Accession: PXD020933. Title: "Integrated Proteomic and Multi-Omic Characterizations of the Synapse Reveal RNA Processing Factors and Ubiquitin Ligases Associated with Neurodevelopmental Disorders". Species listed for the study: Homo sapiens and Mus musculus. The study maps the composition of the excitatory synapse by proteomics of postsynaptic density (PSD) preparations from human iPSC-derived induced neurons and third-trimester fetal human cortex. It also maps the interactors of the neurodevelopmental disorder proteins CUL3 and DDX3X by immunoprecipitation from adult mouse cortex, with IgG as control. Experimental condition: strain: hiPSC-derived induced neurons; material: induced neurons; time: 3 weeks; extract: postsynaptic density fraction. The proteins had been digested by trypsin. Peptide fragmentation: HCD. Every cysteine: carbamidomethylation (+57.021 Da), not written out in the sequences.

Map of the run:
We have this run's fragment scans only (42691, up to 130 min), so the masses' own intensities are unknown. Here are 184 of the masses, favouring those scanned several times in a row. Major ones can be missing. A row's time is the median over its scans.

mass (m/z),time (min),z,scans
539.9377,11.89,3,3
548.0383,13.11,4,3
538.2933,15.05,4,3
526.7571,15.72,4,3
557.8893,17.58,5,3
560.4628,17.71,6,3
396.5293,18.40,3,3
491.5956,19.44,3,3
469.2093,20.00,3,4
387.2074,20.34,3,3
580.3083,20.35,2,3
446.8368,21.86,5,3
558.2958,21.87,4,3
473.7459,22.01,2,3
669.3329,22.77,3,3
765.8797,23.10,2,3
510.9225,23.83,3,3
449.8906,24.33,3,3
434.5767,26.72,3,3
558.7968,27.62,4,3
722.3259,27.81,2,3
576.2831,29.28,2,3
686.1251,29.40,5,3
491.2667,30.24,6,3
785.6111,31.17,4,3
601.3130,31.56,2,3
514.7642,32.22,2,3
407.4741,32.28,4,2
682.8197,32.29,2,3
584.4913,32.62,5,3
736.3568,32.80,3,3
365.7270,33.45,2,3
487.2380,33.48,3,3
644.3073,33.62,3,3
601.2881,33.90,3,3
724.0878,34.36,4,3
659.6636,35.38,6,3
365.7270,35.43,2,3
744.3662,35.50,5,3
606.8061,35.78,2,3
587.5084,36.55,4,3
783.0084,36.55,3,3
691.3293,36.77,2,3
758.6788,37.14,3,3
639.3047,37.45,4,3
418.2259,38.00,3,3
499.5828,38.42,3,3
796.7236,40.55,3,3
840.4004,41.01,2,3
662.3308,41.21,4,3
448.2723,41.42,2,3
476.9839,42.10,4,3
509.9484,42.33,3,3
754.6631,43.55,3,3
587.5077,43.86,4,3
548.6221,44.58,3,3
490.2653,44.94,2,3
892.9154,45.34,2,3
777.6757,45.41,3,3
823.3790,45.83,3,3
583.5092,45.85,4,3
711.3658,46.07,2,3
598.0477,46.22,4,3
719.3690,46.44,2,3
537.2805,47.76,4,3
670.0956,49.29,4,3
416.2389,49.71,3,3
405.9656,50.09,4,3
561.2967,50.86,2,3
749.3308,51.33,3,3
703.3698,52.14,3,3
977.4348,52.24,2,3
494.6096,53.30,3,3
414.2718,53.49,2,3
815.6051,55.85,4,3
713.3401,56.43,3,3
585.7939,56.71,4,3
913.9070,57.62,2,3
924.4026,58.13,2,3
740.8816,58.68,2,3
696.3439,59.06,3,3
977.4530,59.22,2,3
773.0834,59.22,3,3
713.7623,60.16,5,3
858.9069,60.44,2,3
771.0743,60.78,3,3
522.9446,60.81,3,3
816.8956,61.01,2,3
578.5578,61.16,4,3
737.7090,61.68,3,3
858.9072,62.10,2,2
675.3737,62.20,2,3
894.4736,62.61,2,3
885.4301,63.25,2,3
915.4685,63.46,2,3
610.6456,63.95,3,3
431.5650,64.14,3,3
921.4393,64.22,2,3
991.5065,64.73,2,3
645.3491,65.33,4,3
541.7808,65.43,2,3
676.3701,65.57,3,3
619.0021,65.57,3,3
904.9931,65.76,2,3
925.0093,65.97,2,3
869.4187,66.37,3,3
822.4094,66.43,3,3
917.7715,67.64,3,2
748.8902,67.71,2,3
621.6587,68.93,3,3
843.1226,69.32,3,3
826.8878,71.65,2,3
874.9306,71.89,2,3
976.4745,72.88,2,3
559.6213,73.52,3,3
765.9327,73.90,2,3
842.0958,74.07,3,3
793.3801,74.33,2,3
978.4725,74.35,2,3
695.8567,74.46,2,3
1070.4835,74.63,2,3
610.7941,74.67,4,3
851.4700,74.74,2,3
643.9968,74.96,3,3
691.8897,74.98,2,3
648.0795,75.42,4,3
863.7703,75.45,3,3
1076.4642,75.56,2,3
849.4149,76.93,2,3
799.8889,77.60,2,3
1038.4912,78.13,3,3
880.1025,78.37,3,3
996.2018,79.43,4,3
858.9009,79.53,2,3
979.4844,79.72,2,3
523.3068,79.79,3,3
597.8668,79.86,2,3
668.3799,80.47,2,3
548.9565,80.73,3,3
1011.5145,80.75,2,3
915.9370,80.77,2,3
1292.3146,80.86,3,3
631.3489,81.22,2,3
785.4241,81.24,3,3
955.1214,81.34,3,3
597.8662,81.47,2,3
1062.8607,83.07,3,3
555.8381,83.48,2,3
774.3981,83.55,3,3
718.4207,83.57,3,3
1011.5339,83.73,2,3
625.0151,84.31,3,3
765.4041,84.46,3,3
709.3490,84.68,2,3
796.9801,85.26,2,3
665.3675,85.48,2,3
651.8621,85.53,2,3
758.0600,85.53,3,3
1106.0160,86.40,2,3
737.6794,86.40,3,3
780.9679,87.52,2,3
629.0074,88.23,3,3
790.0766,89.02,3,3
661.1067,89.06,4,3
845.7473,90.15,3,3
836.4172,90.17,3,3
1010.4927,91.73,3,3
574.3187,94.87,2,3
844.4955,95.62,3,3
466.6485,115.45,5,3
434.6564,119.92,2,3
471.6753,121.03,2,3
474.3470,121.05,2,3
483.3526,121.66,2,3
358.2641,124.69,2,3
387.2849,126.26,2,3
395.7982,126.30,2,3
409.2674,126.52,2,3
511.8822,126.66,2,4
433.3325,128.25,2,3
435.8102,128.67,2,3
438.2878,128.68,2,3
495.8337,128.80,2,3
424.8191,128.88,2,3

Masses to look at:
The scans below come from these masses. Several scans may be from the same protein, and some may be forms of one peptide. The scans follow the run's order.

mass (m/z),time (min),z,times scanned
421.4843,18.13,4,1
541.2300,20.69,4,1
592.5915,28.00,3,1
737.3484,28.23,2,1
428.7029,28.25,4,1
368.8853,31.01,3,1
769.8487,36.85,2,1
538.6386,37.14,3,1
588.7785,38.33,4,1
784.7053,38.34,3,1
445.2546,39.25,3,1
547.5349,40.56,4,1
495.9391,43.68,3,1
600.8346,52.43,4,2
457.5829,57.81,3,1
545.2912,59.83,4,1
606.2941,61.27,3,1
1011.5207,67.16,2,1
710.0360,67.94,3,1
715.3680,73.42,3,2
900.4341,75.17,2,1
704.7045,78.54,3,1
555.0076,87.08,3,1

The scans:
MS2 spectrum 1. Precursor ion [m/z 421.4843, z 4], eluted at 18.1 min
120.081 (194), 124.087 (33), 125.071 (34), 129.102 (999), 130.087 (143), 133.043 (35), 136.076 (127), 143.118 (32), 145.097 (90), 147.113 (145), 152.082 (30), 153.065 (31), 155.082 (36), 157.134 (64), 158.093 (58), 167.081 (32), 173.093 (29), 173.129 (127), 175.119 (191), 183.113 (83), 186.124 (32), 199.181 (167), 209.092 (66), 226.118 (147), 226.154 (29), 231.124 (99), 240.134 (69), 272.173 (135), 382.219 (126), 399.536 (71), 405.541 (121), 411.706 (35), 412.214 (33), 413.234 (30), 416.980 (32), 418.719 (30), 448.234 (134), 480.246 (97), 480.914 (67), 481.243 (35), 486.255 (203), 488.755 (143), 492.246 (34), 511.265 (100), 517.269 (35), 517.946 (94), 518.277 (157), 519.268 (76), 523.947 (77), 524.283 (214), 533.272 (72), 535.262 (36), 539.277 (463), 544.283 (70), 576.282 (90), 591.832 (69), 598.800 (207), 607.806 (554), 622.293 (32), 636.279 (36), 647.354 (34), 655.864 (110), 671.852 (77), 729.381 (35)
Fragment ions: 158.093 y1-17; 175.119 y1; 199.181 a2; 226.154 b4-18^2+; 405.541 y11^3+; 416.980 prec-18^4+; 448.234 y12^3+; 480.246 y9-17^2+; 486.255 y13^3+; 488.755 y9^2+; 523.947 y14^3+; 539.277 y10^2+; 598.800 y11-18^2+; 607.806 y11^2+; 636.279 y6; 671.852 y12^2+
Rank 1: LLNKHTALRGEMSGR
How sure: 0.99
Alternative assignments: none

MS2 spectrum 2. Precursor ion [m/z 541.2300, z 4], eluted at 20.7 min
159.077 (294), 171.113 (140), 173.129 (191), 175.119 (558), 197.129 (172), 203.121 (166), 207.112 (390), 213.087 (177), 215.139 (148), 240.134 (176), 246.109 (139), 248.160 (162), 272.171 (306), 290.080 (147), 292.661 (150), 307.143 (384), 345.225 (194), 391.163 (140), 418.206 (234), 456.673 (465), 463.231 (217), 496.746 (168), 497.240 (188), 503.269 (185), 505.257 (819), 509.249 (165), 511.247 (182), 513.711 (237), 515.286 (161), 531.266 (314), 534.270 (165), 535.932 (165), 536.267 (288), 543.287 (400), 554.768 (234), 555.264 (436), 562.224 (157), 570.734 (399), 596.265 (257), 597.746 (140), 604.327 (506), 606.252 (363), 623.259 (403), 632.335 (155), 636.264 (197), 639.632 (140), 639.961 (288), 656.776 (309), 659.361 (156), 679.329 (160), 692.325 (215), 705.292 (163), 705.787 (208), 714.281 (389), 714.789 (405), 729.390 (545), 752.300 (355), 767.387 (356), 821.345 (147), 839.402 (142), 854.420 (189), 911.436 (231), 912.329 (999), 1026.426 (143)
Fragment ions: 159.077 b2; 175.119 y1; 246.109 b3; 391.163 int. FQD; 418.206 y3; 513.711 y8^2+; 555.264 y4; 562.224 y9-17^2+; 570.734 y9^2+; 597.746 y10-17^2+; 606.252 y10^2+; 636.264 b6; 656.776 y11^2+; 692.325 y5; 705.292 y12-18^2+; 705.787 y12-17^2+; 714.281 y12^2+; 714.789 y12^2+ isotope; 821.345 y14^2+; 1026.426 y8
Rank 1: SASFQDVDTANSSCHHQDR
How sure: 0.99
Alternative assignments: none

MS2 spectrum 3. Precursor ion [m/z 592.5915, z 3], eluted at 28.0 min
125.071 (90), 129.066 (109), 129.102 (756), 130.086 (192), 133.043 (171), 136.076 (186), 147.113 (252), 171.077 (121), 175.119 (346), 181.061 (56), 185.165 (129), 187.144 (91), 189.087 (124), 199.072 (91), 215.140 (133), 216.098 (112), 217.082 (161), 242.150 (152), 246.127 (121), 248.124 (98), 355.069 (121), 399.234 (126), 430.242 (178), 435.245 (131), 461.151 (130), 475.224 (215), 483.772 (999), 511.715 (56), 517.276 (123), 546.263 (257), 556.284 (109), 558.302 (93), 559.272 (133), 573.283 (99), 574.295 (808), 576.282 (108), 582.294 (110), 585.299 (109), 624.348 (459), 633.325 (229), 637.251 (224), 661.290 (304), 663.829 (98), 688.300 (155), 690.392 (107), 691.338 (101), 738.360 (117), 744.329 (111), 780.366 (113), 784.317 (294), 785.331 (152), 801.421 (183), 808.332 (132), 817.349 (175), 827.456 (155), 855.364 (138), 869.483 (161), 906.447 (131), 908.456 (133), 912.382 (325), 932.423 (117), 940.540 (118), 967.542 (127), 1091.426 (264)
Fragment ions: 175.119 y1; 475.224 y4; 546.263 y5; 633.325 b5; 637.251 y11-17^2+; 661.290 y6; 744.329 y7-64; 780.366 b6; 808.332 y7
Rank 1: KLEDFM(+15.99)STM(+15.99)DANGER
How sure: 0.99
Alternative assignments: none
Probably mixed in: RLECEECGGLGSPTGR/3 at m/z 593.27, with 399.234 b3; 430.242 y4; 517.276 y5; 574.295 y6; 801.421 y9; 817.349 b6; 1091.426 b9

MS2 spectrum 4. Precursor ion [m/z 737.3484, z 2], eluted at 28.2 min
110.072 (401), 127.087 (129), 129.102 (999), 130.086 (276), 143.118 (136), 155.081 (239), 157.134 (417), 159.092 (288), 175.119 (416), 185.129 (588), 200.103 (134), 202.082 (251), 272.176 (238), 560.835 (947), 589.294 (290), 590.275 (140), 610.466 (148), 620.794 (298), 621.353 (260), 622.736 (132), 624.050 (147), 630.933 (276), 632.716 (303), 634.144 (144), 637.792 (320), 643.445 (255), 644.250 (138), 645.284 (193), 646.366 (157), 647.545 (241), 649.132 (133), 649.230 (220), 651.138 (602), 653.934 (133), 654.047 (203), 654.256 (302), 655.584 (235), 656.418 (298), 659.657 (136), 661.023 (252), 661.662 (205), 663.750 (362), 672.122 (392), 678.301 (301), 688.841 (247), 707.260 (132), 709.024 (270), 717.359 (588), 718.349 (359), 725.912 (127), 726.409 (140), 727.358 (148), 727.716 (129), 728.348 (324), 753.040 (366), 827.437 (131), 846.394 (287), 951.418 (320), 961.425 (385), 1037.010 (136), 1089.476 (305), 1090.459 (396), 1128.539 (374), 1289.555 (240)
Fragment ions: 157.134 a2; 175.119 y1; 185.129 b2; 589.294 y5; 645.284 y12^2+; 717.359 y7; 728.348 prec-18^2+; 846.394 y8; 961.425 y9; 1090.459 y10; 1289.555 y12
Rank 1: ALAQEDQ(+0.98)GAGEVER
How sure: 0.95
Alternative assignments: none

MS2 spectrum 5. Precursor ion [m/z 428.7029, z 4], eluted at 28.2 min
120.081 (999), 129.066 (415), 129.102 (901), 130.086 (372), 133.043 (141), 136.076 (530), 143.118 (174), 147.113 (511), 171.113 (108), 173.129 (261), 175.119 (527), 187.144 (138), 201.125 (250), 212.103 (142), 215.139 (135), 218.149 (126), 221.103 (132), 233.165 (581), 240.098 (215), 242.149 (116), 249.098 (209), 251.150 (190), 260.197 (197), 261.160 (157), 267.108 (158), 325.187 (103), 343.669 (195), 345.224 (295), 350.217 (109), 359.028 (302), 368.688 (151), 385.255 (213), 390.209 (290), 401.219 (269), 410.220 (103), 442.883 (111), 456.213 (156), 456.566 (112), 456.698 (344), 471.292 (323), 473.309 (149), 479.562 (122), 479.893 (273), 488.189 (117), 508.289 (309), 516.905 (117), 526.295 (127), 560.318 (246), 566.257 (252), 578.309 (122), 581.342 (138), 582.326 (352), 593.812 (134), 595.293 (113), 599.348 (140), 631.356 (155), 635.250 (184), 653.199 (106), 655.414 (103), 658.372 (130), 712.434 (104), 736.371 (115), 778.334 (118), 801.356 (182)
Fragment ions: 120.081 Imm-F; 129.102 y1-18; 130.086 y1-17; 133.043 Imm-C(cam); 147.113 y1; 240.098 b2-18; 260.197 y2; 343.669 y5^2+; 442.883 y10^3+; 456.213 b7^2+; 456.698 y7-17^2+; 508.289 y4-18; 526.295 y4; 595.293 y9^2+; 801.356 y6
Rank 1: EQQHFLQDCHELK
How sure: 0.99
Alternative assignments: none

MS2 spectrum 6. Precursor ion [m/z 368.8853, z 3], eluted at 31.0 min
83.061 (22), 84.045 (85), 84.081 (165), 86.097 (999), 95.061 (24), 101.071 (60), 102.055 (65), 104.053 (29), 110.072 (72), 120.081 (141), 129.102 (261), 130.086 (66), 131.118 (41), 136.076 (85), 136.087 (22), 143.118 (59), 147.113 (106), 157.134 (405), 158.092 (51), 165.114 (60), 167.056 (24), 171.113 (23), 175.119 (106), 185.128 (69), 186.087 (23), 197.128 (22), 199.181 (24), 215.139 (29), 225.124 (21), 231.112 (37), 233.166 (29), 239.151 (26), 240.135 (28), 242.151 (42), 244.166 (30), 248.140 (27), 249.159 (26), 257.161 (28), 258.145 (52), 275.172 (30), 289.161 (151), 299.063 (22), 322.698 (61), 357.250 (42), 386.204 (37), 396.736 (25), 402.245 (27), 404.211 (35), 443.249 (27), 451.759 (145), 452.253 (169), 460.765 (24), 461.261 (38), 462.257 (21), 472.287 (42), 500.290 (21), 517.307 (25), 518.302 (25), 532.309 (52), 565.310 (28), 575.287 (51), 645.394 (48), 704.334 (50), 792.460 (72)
Fragment ions: 84.045 Imm-E-18; 84.081 Imm-K-17; 86.097 Imm-L/I; 101.071 Imm-Q; 102.055 Imm-E; 120.081 Imm-F; 129.102 y1-18; 130.086 y1-17; 147.113 y1; 157.134 a2; 185.128 b2; 242.151 int. LQ; 257.161 y2-18; 258.145 y2-17; 275.172 y2; 386.204 y3-18; 396.736 y6^2+; 404.211 y3; 451.759 y7-18^2+; 452.253 y7-17^2+; 460.765 y7^2+; 517.307 y8^2+; 518.302 int. FLKE; 532.309 y4; 645.394 y5; 792.460 y6
Rank 1: ALQFLKEQK
How sure: 0.99
Alternative assignments: none

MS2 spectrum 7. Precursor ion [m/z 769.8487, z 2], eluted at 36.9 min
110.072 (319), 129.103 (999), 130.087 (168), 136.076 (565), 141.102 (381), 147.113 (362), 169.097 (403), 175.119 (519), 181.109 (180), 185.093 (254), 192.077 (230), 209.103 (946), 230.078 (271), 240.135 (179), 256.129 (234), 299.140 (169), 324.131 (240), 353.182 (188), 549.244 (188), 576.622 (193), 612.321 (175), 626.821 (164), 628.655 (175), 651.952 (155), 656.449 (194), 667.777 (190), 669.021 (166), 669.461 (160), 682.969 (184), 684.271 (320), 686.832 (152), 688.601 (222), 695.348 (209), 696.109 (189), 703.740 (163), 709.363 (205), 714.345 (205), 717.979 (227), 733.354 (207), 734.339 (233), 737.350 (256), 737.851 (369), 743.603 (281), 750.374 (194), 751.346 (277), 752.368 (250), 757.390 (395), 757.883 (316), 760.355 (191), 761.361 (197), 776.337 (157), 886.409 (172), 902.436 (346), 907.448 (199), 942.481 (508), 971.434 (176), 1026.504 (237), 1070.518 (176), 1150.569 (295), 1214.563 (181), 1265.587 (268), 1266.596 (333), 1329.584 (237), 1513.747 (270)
Fragment ions: 110.072 Imm-H; 175.119 y1; 181.109 a2; 209.103 b2; 324.131 b3; 549.244 b6-18; 737.350 prec-64^2+; 737.851 prec-64^2+ isotope; 760.355 prec-18^2+; 907.448 y7-64; 971.434 y7; 1070.518 y8; 1150.569 y10-64; 1214.563 y10; 1265.587 y11-64; 1266.596 y11-64 isotope; 1329.584 y11
Rank 1: AHDGSVFTLCQM(+15.99)R as its M+1 isotope
How sure: 0.65
Alternative assignments: none of these (0.35)

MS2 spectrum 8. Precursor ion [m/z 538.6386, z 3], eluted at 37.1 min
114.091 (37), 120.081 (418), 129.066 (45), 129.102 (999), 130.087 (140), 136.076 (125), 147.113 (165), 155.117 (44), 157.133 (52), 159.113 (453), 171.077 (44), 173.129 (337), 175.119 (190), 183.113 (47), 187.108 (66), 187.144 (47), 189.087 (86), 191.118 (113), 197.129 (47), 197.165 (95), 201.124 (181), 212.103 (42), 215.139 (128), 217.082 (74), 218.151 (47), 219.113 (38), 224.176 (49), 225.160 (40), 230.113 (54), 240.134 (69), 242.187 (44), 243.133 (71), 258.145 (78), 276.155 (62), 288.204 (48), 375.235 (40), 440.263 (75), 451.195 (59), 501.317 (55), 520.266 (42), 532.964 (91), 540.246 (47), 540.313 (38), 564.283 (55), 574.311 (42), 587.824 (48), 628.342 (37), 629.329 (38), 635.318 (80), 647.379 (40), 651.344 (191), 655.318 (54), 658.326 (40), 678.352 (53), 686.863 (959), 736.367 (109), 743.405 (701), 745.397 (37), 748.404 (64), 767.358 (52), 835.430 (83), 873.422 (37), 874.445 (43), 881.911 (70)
Fragment ions: 175.119 y1; 212.103 int. AGT-18; 224.176 b2-18; 225.160 b2-17; 230.113 int. AGT; 242.187 b2; 501.317 y5; 532.964 prec-17^3+; 651.344 y12^2+; 678.352 y13-17^2+; 686.863 y13^2+; 743.405 y14^2+
Rank 1: KLAGTERDLEAIAAR
How sure: 0.90
Alternative assignments: none

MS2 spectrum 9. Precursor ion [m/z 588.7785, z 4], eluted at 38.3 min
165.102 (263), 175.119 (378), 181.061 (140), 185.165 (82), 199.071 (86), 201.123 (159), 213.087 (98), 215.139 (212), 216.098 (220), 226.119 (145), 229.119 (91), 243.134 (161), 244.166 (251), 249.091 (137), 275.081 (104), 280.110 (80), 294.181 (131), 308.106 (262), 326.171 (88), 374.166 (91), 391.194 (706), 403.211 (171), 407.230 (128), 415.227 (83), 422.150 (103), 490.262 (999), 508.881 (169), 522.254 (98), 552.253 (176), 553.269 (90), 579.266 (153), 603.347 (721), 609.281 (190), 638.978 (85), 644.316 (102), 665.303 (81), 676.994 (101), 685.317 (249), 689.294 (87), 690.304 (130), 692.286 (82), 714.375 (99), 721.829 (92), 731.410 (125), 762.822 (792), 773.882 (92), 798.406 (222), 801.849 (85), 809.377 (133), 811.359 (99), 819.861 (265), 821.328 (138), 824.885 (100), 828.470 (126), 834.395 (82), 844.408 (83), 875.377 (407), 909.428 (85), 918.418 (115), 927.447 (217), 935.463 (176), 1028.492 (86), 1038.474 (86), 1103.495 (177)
Fragment ions: 175.119 y1; 213.087 int. DP; 226.119 int. PQ; 275.081 int. CN; 280.110 a2; 308.106 b2; 374.166 y3-17; 391.194 y3; 422.150 b3; 490.262 y4; 508.881 b12^3+; 552.253 y9^2+; 603.347 y5; 644.316 y16^3+; 714.375 y6-17; 731.410 y6; 762.822 b12^2+; 811.359 b13^2+; 824.885 y13^2+; 828.470 y7; 875.377 b14^2+; 1103.495 y9
Rank 1: FCNPGKEYRPCDPQLVSER
How sure: 0.99
Alternative assignments: none

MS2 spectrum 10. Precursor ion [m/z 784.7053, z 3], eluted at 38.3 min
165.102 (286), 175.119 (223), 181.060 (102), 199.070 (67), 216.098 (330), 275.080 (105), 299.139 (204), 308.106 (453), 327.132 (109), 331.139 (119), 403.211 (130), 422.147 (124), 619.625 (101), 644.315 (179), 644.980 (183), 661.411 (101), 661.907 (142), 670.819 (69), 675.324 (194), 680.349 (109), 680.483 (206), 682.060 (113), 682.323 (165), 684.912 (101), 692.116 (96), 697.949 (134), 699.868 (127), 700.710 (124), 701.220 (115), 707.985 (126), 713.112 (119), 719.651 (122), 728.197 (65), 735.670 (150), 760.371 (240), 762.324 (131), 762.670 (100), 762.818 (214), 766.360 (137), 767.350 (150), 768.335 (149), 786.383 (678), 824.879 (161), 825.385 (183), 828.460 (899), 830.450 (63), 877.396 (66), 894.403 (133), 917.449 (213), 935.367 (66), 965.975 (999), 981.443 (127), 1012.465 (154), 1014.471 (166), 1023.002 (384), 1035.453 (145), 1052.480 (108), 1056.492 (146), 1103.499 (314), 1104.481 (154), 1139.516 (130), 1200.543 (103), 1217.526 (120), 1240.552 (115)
The same neutral mass as scan 9, at another charge and at about the same time. The peaks in common include that scan's b2, b3, b12^2+, y1, y7, y9, y13^2+ and y16^3+.
Fragment ions: 175.119 y1; 308.106 b2; 422.147 b3; 644.315 y16^3+; 760.371 y12^2+; 762.818 b12^2+; 824.879 y13^2+; 825.385 y13^2+ isotope; 828.460 y7; 917.449 y15^2+; 965.975 y16^2+; 981.443 b16^2+; 1014.471 y17-17^2+; 1023.002 y17^2+; 1103.499 y9
Rank 1: FCNPGKEYRPCDPQLVSER
How sure: 0.99
Alternative assignments: none

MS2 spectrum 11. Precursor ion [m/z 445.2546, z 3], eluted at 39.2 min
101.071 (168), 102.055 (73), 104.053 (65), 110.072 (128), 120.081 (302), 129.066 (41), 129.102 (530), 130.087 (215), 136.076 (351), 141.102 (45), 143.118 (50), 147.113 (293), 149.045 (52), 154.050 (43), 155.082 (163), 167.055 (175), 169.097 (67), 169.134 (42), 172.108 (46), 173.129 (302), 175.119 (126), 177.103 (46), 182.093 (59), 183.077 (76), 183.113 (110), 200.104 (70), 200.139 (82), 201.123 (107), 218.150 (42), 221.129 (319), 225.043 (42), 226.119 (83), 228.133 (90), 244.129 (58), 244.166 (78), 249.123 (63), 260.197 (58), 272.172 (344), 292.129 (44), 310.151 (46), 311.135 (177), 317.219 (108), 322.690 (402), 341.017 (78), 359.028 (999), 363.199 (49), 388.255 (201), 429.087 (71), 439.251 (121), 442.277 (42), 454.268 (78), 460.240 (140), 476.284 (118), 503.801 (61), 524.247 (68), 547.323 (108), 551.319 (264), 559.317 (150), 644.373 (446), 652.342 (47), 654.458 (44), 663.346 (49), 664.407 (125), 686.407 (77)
Fragment ions: 101.071 a1; 129.102 y1-18; 130.087 y1-17; 136.076 Imm-Y; 147.113 y1; 172.108 a2; 182.093 b2-18; 183.077 b2-17; 200.104 b2; 260.197 y2; 292.129 int. YAG; 310.151 b3-18; 311.135 b3-17; 317.219 y3; 388.255 y4; 439.251 prec-18^3+; 454.268 y8^2+; 503.801 y9^2+; 524.247 b5-18; 551.319 y5; 559.317 y10-17^2+; 652.342 b6-18; 664.407 y6
Rank 1: QAQVDKLYAGLK
How sure: 0.99
Alternative assignments: none

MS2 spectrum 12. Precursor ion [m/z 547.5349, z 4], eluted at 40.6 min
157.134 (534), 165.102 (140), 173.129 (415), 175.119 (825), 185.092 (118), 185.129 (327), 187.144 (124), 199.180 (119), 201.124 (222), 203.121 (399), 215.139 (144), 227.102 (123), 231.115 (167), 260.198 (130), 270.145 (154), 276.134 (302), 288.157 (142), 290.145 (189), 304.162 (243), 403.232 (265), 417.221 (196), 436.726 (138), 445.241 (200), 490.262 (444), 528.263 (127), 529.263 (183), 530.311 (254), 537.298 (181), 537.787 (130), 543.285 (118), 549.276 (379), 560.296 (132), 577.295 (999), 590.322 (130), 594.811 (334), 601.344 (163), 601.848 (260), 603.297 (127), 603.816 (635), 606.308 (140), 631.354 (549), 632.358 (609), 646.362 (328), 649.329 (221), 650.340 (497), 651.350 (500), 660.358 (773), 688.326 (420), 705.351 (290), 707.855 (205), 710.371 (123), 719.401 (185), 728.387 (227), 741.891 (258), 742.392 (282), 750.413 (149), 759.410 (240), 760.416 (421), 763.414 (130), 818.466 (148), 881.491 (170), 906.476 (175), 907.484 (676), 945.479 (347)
Fragment ions: 175.119 y1; 270.145 b3-18; 288.157 b3; 290.145 y2; 403.232 y3; 490.262 y4; 543.285 prec-17^4+; 560.296 b10^2+; 577.295 y5; 594.811 b11-18^2+; 603.816 b11^2+; 649.329 b6-17; 651.350 b12-18^2+; 660.358 b12^2+; 688.326 y6-17; 705.351 y6; 741.891 b13^2+; 742.392 b13^2+ isotope
Rank 1: SSILQHERPASLYQSSIDR
How sure: 0.99
Alternative assignments: none

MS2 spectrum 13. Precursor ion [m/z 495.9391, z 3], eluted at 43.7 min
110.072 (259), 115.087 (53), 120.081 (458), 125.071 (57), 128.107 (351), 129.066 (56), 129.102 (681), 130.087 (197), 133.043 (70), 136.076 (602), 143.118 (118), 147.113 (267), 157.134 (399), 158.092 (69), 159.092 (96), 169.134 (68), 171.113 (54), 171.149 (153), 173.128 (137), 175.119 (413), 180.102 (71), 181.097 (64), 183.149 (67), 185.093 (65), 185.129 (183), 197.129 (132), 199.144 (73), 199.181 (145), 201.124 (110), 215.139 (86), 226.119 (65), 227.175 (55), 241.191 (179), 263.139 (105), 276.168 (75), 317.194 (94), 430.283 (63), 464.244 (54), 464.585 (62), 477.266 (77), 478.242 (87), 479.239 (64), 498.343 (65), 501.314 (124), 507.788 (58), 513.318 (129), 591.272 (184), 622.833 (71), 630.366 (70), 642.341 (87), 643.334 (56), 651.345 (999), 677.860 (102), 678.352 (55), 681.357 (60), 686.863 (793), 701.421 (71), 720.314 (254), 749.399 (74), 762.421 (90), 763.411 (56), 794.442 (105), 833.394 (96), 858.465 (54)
Against scan 8, the neutral mass is about 128.10 Da lighter. Shared peaks include that scan's y1, y5, y12^2+ and y13^2+.
Fragment ions: 157.134 a2; 158.092 y1-17; 175.119 y1; 185.129 b2; 317.194 y3; 501.314 y5; 507.788 y9^2+; 622.833 y11^2+; 642.341 y12-18^2+; 651.345 y12^2+; 677.860 y13-18^2+; 678.352 y13-17^2+; 686.863 y13^2+; 858.465 y8
Rank 1: LAGTERDLEAIAAR
How sure: 0.99
Alternative assignments: none

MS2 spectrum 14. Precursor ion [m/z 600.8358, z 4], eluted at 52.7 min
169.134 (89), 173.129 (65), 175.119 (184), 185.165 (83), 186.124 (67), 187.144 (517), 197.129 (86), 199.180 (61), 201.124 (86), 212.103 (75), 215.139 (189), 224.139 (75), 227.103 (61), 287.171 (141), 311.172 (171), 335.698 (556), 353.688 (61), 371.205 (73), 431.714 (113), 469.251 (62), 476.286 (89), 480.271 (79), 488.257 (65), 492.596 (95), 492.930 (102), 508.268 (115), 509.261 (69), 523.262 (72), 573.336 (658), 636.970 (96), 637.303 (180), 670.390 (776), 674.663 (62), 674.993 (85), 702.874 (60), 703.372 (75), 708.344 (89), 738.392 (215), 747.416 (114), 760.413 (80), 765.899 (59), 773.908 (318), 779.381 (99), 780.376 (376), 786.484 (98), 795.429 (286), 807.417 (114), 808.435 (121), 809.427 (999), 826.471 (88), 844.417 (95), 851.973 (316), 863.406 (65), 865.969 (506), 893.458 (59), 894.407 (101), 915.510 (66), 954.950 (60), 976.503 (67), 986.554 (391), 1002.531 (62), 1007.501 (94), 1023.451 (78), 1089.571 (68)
Fragment ions: 173.129 int. LS-28; 175.119 y1; 187.144 int. TL-28; 197.129 int. TL-18; 201.124 int. LS; 215.139 int. TL; 287.171 y5^2+; 335.698 y6^2+; 476.286 y4; 492.596 b13^3+; 492.930 b13^3+ isotope; 573.336 y5; 670.390 y6; 702.874 b12^2+; 703.372 b12^2+ isotope; 738.392 b13^2+; 773.908 b14^2+; 807.417 b7; 809.427 b15^2+; 865.969 b16^2+
Rank 1: SHRPTLDALREQAAALPPTLSR
How sure: 0.90
Alternative assignments: none

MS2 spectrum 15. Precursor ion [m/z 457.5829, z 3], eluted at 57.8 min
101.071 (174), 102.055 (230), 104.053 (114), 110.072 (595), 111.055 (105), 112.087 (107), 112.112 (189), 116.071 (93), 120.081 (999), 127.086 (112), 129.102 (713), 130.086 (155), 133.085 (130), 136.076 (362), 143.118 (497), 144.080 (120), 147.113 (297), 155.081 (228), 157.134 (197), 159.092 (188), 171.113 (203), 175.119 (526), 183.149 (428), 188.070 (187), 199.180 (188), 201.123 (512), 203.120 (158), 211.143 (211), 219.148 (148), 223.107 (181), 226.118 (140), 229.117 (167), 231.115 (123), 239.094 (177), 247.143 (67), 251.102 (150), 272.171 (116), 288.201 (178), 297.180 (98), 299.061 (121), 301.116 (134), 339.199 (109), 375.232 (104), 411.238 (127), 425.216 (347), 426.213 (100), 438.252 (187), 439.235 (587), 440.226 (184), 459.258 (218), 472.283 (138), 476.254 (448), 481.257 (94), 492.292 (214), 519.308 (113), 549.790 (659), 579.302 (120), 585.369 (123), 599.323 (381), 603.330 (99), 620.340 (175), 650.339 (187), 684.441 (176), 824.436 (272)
Fragment ions: 101.071 Imm-Q; 110.072 Imm-H; 112.087 Imm-R-17; 112.112 a1; 120.081 Imm-F; 175.119 y1; 183.149 a2; 211.143 b2; 288.201 y2; 339.199 b3; 440.226 b8^2+; 481.257 y8^2+; 492.292 y4; 603.330 y5-17; 620.340 y5; 824.436 y7
Rank 1: (+26.02)-LAQAHGFQGFLR
How sure: 0.85
Alternative assignments: none of these (0.15)

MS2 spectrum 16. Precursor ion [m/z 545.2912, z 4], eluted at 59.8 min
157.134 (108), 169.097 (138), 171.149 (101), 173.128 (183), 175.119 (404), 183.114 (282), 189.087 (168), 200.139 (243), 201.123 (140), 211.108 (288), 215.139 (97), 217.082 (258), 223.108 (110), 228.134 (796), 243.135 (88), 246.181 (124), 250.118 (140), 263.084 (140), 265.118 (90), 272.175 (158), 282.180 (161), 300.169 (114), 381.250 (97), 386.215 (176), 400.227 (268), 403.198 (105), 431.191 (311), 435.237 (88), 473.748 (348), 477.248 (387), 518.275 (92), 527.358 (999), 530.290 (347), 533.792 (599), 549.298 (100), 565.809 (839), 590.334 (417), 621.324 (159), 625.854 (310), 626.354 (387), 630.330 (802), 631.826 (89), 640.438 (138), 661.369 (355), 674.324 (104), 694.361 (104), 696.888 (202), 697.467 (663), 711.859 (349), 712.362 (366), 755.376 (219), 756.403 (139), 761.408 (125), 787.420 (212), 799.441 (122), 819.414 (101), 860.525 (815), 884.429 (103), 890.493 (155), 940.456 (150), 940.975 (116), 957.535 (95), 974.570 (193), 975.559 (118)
Fragment ions: 175.119 y1; 282.180 b3-17; 473.748 y8^2+; 530.290 y9^2+; 565.809 y10^2+; 621.324 y11-18^2+; 630.330 y11^2+; 711.859 y12^2+; 712.362 y12^2+ isotope; 755.376 y13^2+; 819.414 y14^2+
Rank 1: VAKLEQSYEALCELAAARR
How sure: 0.99
Alternative assignments: none

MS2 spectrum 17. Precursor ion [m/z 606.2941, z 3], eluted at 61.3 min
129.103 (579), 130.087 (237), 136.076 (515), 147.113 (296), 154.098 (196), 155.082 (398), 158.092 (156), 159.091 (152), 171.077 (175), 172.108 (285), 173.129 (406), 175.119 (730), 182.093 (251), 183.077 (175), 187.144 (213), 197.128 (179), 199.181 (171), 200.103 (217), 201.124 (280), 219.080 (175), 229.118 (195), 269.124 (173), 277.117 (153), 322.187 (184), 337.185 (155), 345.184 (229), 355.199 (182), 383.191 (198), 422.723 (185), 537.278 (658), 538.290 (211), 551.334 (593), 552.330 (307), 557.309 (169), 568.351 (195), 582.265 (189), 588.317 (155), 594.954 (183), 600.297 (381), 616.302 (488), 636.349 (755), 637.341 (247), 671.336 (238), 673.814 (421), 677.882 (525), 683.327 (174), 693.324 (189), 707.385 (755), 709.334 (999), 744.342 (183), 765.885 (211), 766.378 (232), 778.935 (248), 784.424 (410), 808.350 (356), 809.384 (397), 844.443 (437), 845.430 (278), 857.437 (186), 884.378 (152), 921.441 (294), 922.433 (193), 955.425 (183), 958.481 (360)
Fragment ions: 158.092 y1-17; 172.108 a2; 173.129 int. SL-28; 175.119 y1; 182.093 b2-18; 183.077 b2-17; 200.103 b2; 201.124 int. SL; 269.124 b3-18; 345.184 y7-18^2+; 383.191 b4-17; 422.723 y8^2+; 537.278 y5; 582.265 b11-18^2+; 600.297 prec-18^3+; 616.302 y11^2+; 636.349 y6; 673.814 y12^2+; 707.385 y7; 709.334 y13^2+; 765.885 y14^2+; 809.384 y15^2+; 844.443 y8; 955.425 b9-18; 958.481 y9
Rank 1: QASLADCLNHAVGFASR
How sure: 0.90
Alternative assignments: none

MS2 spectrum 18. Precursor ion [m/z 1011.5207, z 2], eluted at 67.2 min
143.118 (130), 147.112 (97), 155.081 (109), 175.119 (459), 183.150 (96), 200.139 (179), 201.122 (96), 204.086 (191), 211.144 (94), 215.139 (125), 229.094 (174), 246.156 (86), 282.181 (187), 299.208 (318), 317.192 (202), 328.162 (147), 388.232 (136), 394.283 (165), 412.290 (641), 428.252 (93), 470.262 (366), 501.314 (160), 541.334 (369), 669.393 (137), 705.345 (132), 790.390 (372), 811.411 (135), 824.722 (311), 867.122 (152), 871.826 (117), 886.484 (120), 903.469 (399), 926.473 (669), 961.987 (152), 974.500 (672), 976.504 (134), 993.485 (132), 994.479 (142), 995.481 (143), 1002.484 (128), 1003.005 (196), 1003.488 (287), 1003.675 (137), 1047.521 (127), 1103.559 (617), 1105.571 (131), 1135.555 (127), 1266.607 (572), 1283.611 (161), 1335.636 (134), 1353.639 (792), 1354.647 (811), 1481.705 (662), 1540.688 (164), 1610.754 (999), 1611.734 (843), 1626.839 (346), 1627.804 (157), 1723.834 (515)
Fragment ions: 143.118 a2; 175.119 y1; 200.139 int. AK; 246.156 y2; 282.181 b3-17; 299.208 b3; 317.192 y3; 388.232 y4; 394.283 b4-18; 412.290 b4; 501.314 y5; 541.334 b5; 669.393 b6; 790.390 y7; 903.469 y8; 926.473 y16^2+; 961.987 y17^2+; 974.500 y9; 1003.005 prec-17^2+; 1103.559 y10; 1266.607 y11; 1335.636 y12-18; 1353.639 y12; 1354.647 y12 isotope; 1481.705 y13; 1610.754 y14; 1723.834 y15
Rank 1: VAKLEQSYEALCELAAAR
How sure: 0.99
Alternative assignments: none

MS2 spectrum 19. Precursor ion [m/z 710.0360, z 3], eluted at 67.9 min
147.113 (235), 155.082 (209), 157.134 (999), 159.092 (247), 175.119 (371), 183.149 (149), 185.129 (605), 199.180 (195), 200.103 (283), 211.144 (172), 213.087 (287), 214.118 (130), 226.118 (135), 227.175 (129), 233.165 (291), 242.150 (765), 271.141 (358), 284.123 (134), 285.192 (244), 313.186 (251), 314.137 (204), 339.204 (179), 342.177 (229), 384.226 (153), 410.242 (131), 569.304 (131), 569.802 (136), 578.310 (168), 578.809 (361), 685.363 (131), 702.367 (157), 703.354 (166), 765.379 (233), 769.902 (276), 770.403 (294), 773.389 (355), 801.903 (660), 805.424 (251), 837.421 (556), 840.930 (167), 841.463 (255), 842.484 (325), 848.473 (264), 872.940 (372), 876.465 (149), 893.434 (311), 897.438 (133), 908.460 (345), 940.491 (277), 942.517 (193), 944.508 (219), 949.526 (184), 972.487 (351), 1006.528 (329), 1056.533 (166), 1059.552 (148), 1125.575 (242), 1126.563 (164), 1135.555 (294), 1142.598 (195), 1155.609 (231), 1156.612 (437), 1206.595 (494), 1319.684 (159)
Fragment ions: 155.082 int. GP; 157.134 a2; 159.092 Imm-W; 175.119 y1; 185.129 b2; 200.103 int. GAA; 214.118 int. AAA; 226.118 int. AGP; 242.150 b3; 271.141 int. GAAA; 284.123 int. GPE; 285.192 a4; 313.186 b4; 384.226 b5; 765.379 y5; 769.902 y13-64^2+; 770.403 y13-64^2+ isotope; 773.389 y12^2+; 801.903 y13^2+; 805.424 y14-64^2+; 837.421 y14^2+; 872.940 y15^2+; 876.465 y16-64^2+; 893.434 y6; 908.460 y16^2+; 940.491 y18-64^2+; 942.517 y7-64; 972.487 y18^2+; 1006.528 y7; 1135.555 y8; 1142.598 y9-64; 1206.595 y9; 1319.684 y10
Rank 1: ALGAAAAGPELAELQEM(+15.99)WKR
How sure: 0.99
Alternative assignments: none

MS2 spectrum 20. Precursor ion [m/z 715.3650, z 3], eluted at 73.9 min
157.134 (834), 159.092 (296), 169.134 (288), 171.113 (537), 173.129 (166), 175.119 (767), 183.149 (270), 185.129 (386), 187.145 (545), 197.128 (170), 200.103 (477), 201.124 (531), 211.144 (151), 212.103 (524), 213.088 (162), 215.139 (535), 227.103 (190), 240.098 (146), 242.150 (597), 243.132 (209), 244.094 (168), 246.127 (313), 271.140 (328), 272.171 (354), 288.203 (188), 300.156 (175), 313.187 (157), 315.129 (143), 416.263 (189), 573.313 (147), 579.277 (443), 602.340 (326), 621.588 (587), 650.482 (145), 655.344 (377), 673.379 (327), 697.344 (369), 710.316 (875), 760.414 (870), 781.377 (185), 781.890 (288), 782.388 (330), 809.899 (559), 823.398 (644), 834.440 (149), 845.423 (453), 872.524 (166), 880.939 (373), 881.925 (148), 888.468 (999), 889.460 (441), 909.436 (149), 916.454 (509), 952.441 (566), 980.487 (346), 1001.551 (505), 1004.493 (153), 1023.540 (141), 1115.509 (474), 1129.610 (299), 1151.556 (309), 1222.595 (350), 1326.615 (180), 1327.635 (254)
Relative to scan 19, this peptide measures about 15.99 Da heavier. Recurring here: scan 19's b2, b3, b4 and y1. Shifted by that mass, divided by the ion's charge: that scan's y5 to 781.377, y6 to 909.436, y8 to 1151.556, y9 to 1222.595, y13^2+ to 809.899.
Fragment ions: 157.134 a2; 159.092 Imm-W; 175.119 y1; 185.129 b2; 200.103 int. GAA; 242.150 b3; 271.140 int. GAAA; 313.187 b4; 781.377 y5; 809.899 y13^2+; 845.423 y14^2+; 880.939 y15^2+; 909.436 y6; 916.454 y16^2+; 980.487 y18^2+; 1004.493 y7-18; 1151.556 y8; 1222.595 y9
Rank 1: ALGAAAAGPELAELQEMW(+31.99)KR
How sure: 0.60
Alternative assignments: ALGAAAAGPELAELQEM(+31.99)WKR (0.30)
Same sequence; the site is what is uncertain.

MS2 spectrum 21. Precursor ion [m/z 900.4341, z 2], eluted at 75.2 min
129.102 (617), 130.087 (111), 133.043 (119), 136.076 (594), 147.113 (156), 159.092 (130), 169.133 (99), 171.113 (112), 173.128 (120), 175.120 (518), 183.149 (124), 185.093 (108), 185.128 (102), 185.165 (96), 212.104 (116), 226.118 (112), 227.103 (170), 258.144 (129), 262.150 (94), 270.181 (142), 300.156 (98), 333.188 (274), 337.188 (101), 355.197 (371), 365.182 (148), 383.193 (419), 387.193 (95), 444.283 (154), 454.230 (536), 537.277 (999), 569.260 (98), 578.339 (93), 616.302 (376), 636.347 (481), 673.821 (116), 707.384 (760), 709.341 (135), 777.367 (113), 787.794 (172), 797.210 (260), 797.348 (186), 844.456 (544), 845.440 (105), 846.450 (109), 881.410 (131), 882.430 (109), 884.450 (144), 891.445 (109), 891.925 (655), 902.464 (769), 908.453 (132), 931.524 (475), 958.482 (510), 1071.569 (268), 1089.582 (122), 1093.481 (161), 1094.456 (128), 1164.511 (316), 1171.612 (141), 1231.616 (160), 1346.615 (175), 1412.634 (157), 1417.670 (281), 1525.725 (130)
Against scan 17, this peptide measures about 17.01 Da lighter. Shared peaks include that scan's y5, y6, y7, y8, y9, y11^2+, y12^2+ and y13^2+.
Fragment ions: 133.043 Imm-C(cam); 171.113 int. AV; 175.120 y1; 185.128 int. LA; 262.150 y2; 300.156 int. LAD; 333.188 y3; 355.197 a4; 365.182 b4-18; 383.193 b4; 454.230 b5; 537.277 y5; 569.260 b6; 616.302 y11^2+; 636.347 y6; 673.821 y12^2+; 707.384 y7; 709.341 y13^2+; 844.456 y8; 891.925 prec-17^2+; 958.482 y9; 1071.569 y10; 1093.481 b10; 1164.511 b11; 1231.616 y11; 1346.615 y12; 1417.670 y13
Rank 1: (-17.03)-QASLADCLNHAVGFASR
How sure: 0.99
Alternative assignments: none

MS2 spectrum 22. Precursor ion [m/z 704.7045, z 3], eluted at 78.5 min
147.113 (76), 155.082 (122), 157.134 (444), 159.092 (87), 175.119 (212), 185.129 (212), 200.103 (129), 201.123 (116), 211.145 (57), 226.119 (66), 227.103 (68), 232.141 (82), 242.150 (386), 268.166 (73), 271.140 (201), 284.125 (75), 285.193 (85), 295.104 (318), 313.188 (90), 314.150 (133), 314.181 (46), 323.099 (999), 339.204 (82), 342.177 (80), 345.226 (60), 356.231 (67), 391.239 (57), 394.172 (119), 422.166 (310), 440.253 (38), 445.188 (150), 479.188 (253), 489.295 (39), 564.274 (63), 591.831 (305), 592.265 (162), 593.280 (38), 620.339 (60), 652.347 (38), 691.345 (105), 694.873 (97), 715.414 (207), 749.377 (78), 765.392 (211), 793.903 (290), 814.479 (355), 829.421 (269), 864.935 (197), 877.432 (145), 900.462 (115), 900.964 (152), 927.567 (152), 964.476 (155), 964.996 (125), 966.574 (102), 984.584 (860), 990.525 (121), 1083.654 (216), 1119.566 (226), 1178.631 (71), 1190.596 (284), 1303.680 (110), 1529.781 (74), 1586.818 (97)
Relative to scan 19, this peptide measures about 15.99 Da lighter. The peaks in common include that scan's b2, b3, b4 and y1. Shifted by that mass: scan 19's y5 to 749.377, y6 to 877.432, y7 to 990.525, y8 to 1119.566, y9 to 1190.596.
Fragment ions: 157.134 a2; 159.092 Imm-W; 175.119 y1; 185.129 b2; 200.103 int. GAA; 226.119 int. AGP; 242.150 b3; 271.140 int. GAAA; 284.125 int. GPE; 285.193 a4; 313.188 b4; 489.295 y3; 620.339 y4; 652.347 y10^2+; 749.377 y5; 765.392 y12^2+; 793.903 y13^2+; 829.421 y14^2+; 864.935 y15^2+; 877.432 y6; 900.462 y16^2+; 900.964 y16^2+ isotope; 964.476 y18^2+; 990.525 y7; 1119.566 y8; 1190.596 y9; 1303.680 y10; 1529.781 y12; 1586.818 y13
Rank 1: ALGAAAAGPELAELQEMWKR
How sure: 0.99
Alternative assignments: none

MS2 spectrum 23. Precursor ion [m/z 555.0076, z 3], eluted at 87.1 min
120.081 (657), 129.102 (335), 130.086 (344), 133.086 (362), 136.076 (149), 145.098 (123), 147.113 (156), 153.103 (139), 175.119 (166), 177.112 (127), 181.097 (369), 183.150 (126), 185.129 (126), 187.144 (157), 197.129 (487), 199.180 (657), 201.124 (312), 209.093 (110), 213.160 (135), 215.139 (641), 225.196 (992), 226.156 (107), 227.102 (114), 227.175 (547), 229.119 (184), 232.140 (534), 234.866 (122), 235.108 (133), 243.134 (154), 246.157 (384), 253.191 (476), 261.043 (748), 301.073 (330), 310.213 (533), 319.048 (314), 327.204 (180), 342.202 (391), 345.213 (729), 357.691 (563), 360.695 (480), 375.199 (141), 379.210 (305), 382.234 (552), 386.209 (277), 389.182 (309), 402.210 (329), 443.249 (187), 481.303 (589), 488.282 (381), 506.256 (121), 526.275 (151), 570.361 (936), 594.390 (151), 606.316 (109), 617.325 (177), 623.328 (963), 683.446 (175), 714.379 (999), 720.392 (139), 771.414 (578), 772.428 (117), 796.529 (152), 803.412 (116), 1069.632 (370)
Fragment ions: 129.102 y1-18; 130.086 y1-17; 147.113 y1; 225.196 a2; 253.191 b2; 327.204 y3-18; 342.202 int. LEV; 345.213 y3; 382.234 b3; 481.303 b4; 570.361 y5; 594.390 b5; 683.446 y6; 796.529 y7; 1069.632 y10
Rank 1: (+26.02)-LLEVLSGEILPKPTK
How sure: 0.90
Alternative assignments: none

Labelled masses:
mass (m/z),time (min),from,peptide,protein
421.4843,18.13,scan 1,LLNKHTALRGEMSGR,SPTBN2
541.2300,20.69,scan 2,SASFQDVDTANSSCHHQDR,SORBS2
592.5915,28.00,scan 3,KLEDFM(+15.99)STM(+15.99)DANGER,SPTBN2
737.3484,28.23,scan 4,ALAQEDQ(+0.98)GAGEVER,SPTBN2
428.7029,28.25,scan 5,EQQHFLQDCHELK,SPTBN2
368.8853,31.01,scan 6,ALQFLKEQK,SPTBN2
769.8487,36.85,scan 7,AHDGSVFTLCQM(+15.99)R as its M+1 isotope (uncertain),"EML4, if the peptide is right"
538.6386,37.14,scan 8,KLAGTERDLEAIAAR,SPTBN2
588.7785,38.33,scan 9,FCNPGKEYRPCDPQLVSER,SPTBN2
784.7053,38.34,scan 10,FCNPGKEYRPCDPQLVSER,SPTBN2
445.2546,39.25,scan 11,QAQVDKLYAGLK,SPTBN2
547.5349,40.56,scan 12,SSILQHERPASLYQSSIDR,SORBS2
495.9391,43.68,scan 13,LAGTERDLEAIAAR,SPTBN2
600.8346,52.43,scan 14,SHRPTLDALREQAAALPPTLSR,SPTBN2
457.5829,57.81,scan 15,(+26.02)-LAQAHGFQGFLR,SPTBN2
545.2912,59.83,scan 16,VAKLEQSYEALCELAAARR,SPTBN2
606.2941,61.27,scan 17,QASLADCLNHAVGFASR,XPOT
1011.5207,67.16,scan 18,VAKLEQSYEALCELAAAR,SPTBN2
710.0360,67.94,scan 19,ALGAAAAGPELAELQEM(+15.99)WKR,SPTBN2
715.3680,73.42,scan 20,ALGAAAAGPELAELQEMW(+31.99)KR (site uncertain),SPTBN2
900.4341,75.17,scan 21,(-17.03)-QASLADCLNHAVGFASR,XPOT
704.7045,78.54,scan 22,ALGAAAAGPELAELQEMWKR,SPTBN2
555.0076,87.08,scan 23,(+26.02)-LLEVLSGEILPKPTK,SPTBN2

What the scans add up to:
- Scans 1, 3, 4, 5, 6, 8, 9, 10, 11, 13, 14, 15, 16, 18, 19, 20, 22 and 23: 15 peptides of Spectrin beta chain, non-erythrocytic 2 (SPTBN2, O15020). These scans cover residues 94-108, 122-130, 597-634, 679-693, 798-819, 1000-1014, 1168-1179, 1213-1227, 1279-1291, 1448-1461, 1553-1572 and 1669-1680 of its 2390 residues.
- Scans 2 and 12: 2 peptides of Sorbin and SH3 domain-containing protein 2 (SORBS2, O94875). These scans cover residues 220-238 and 811-829 of its 1100 residues.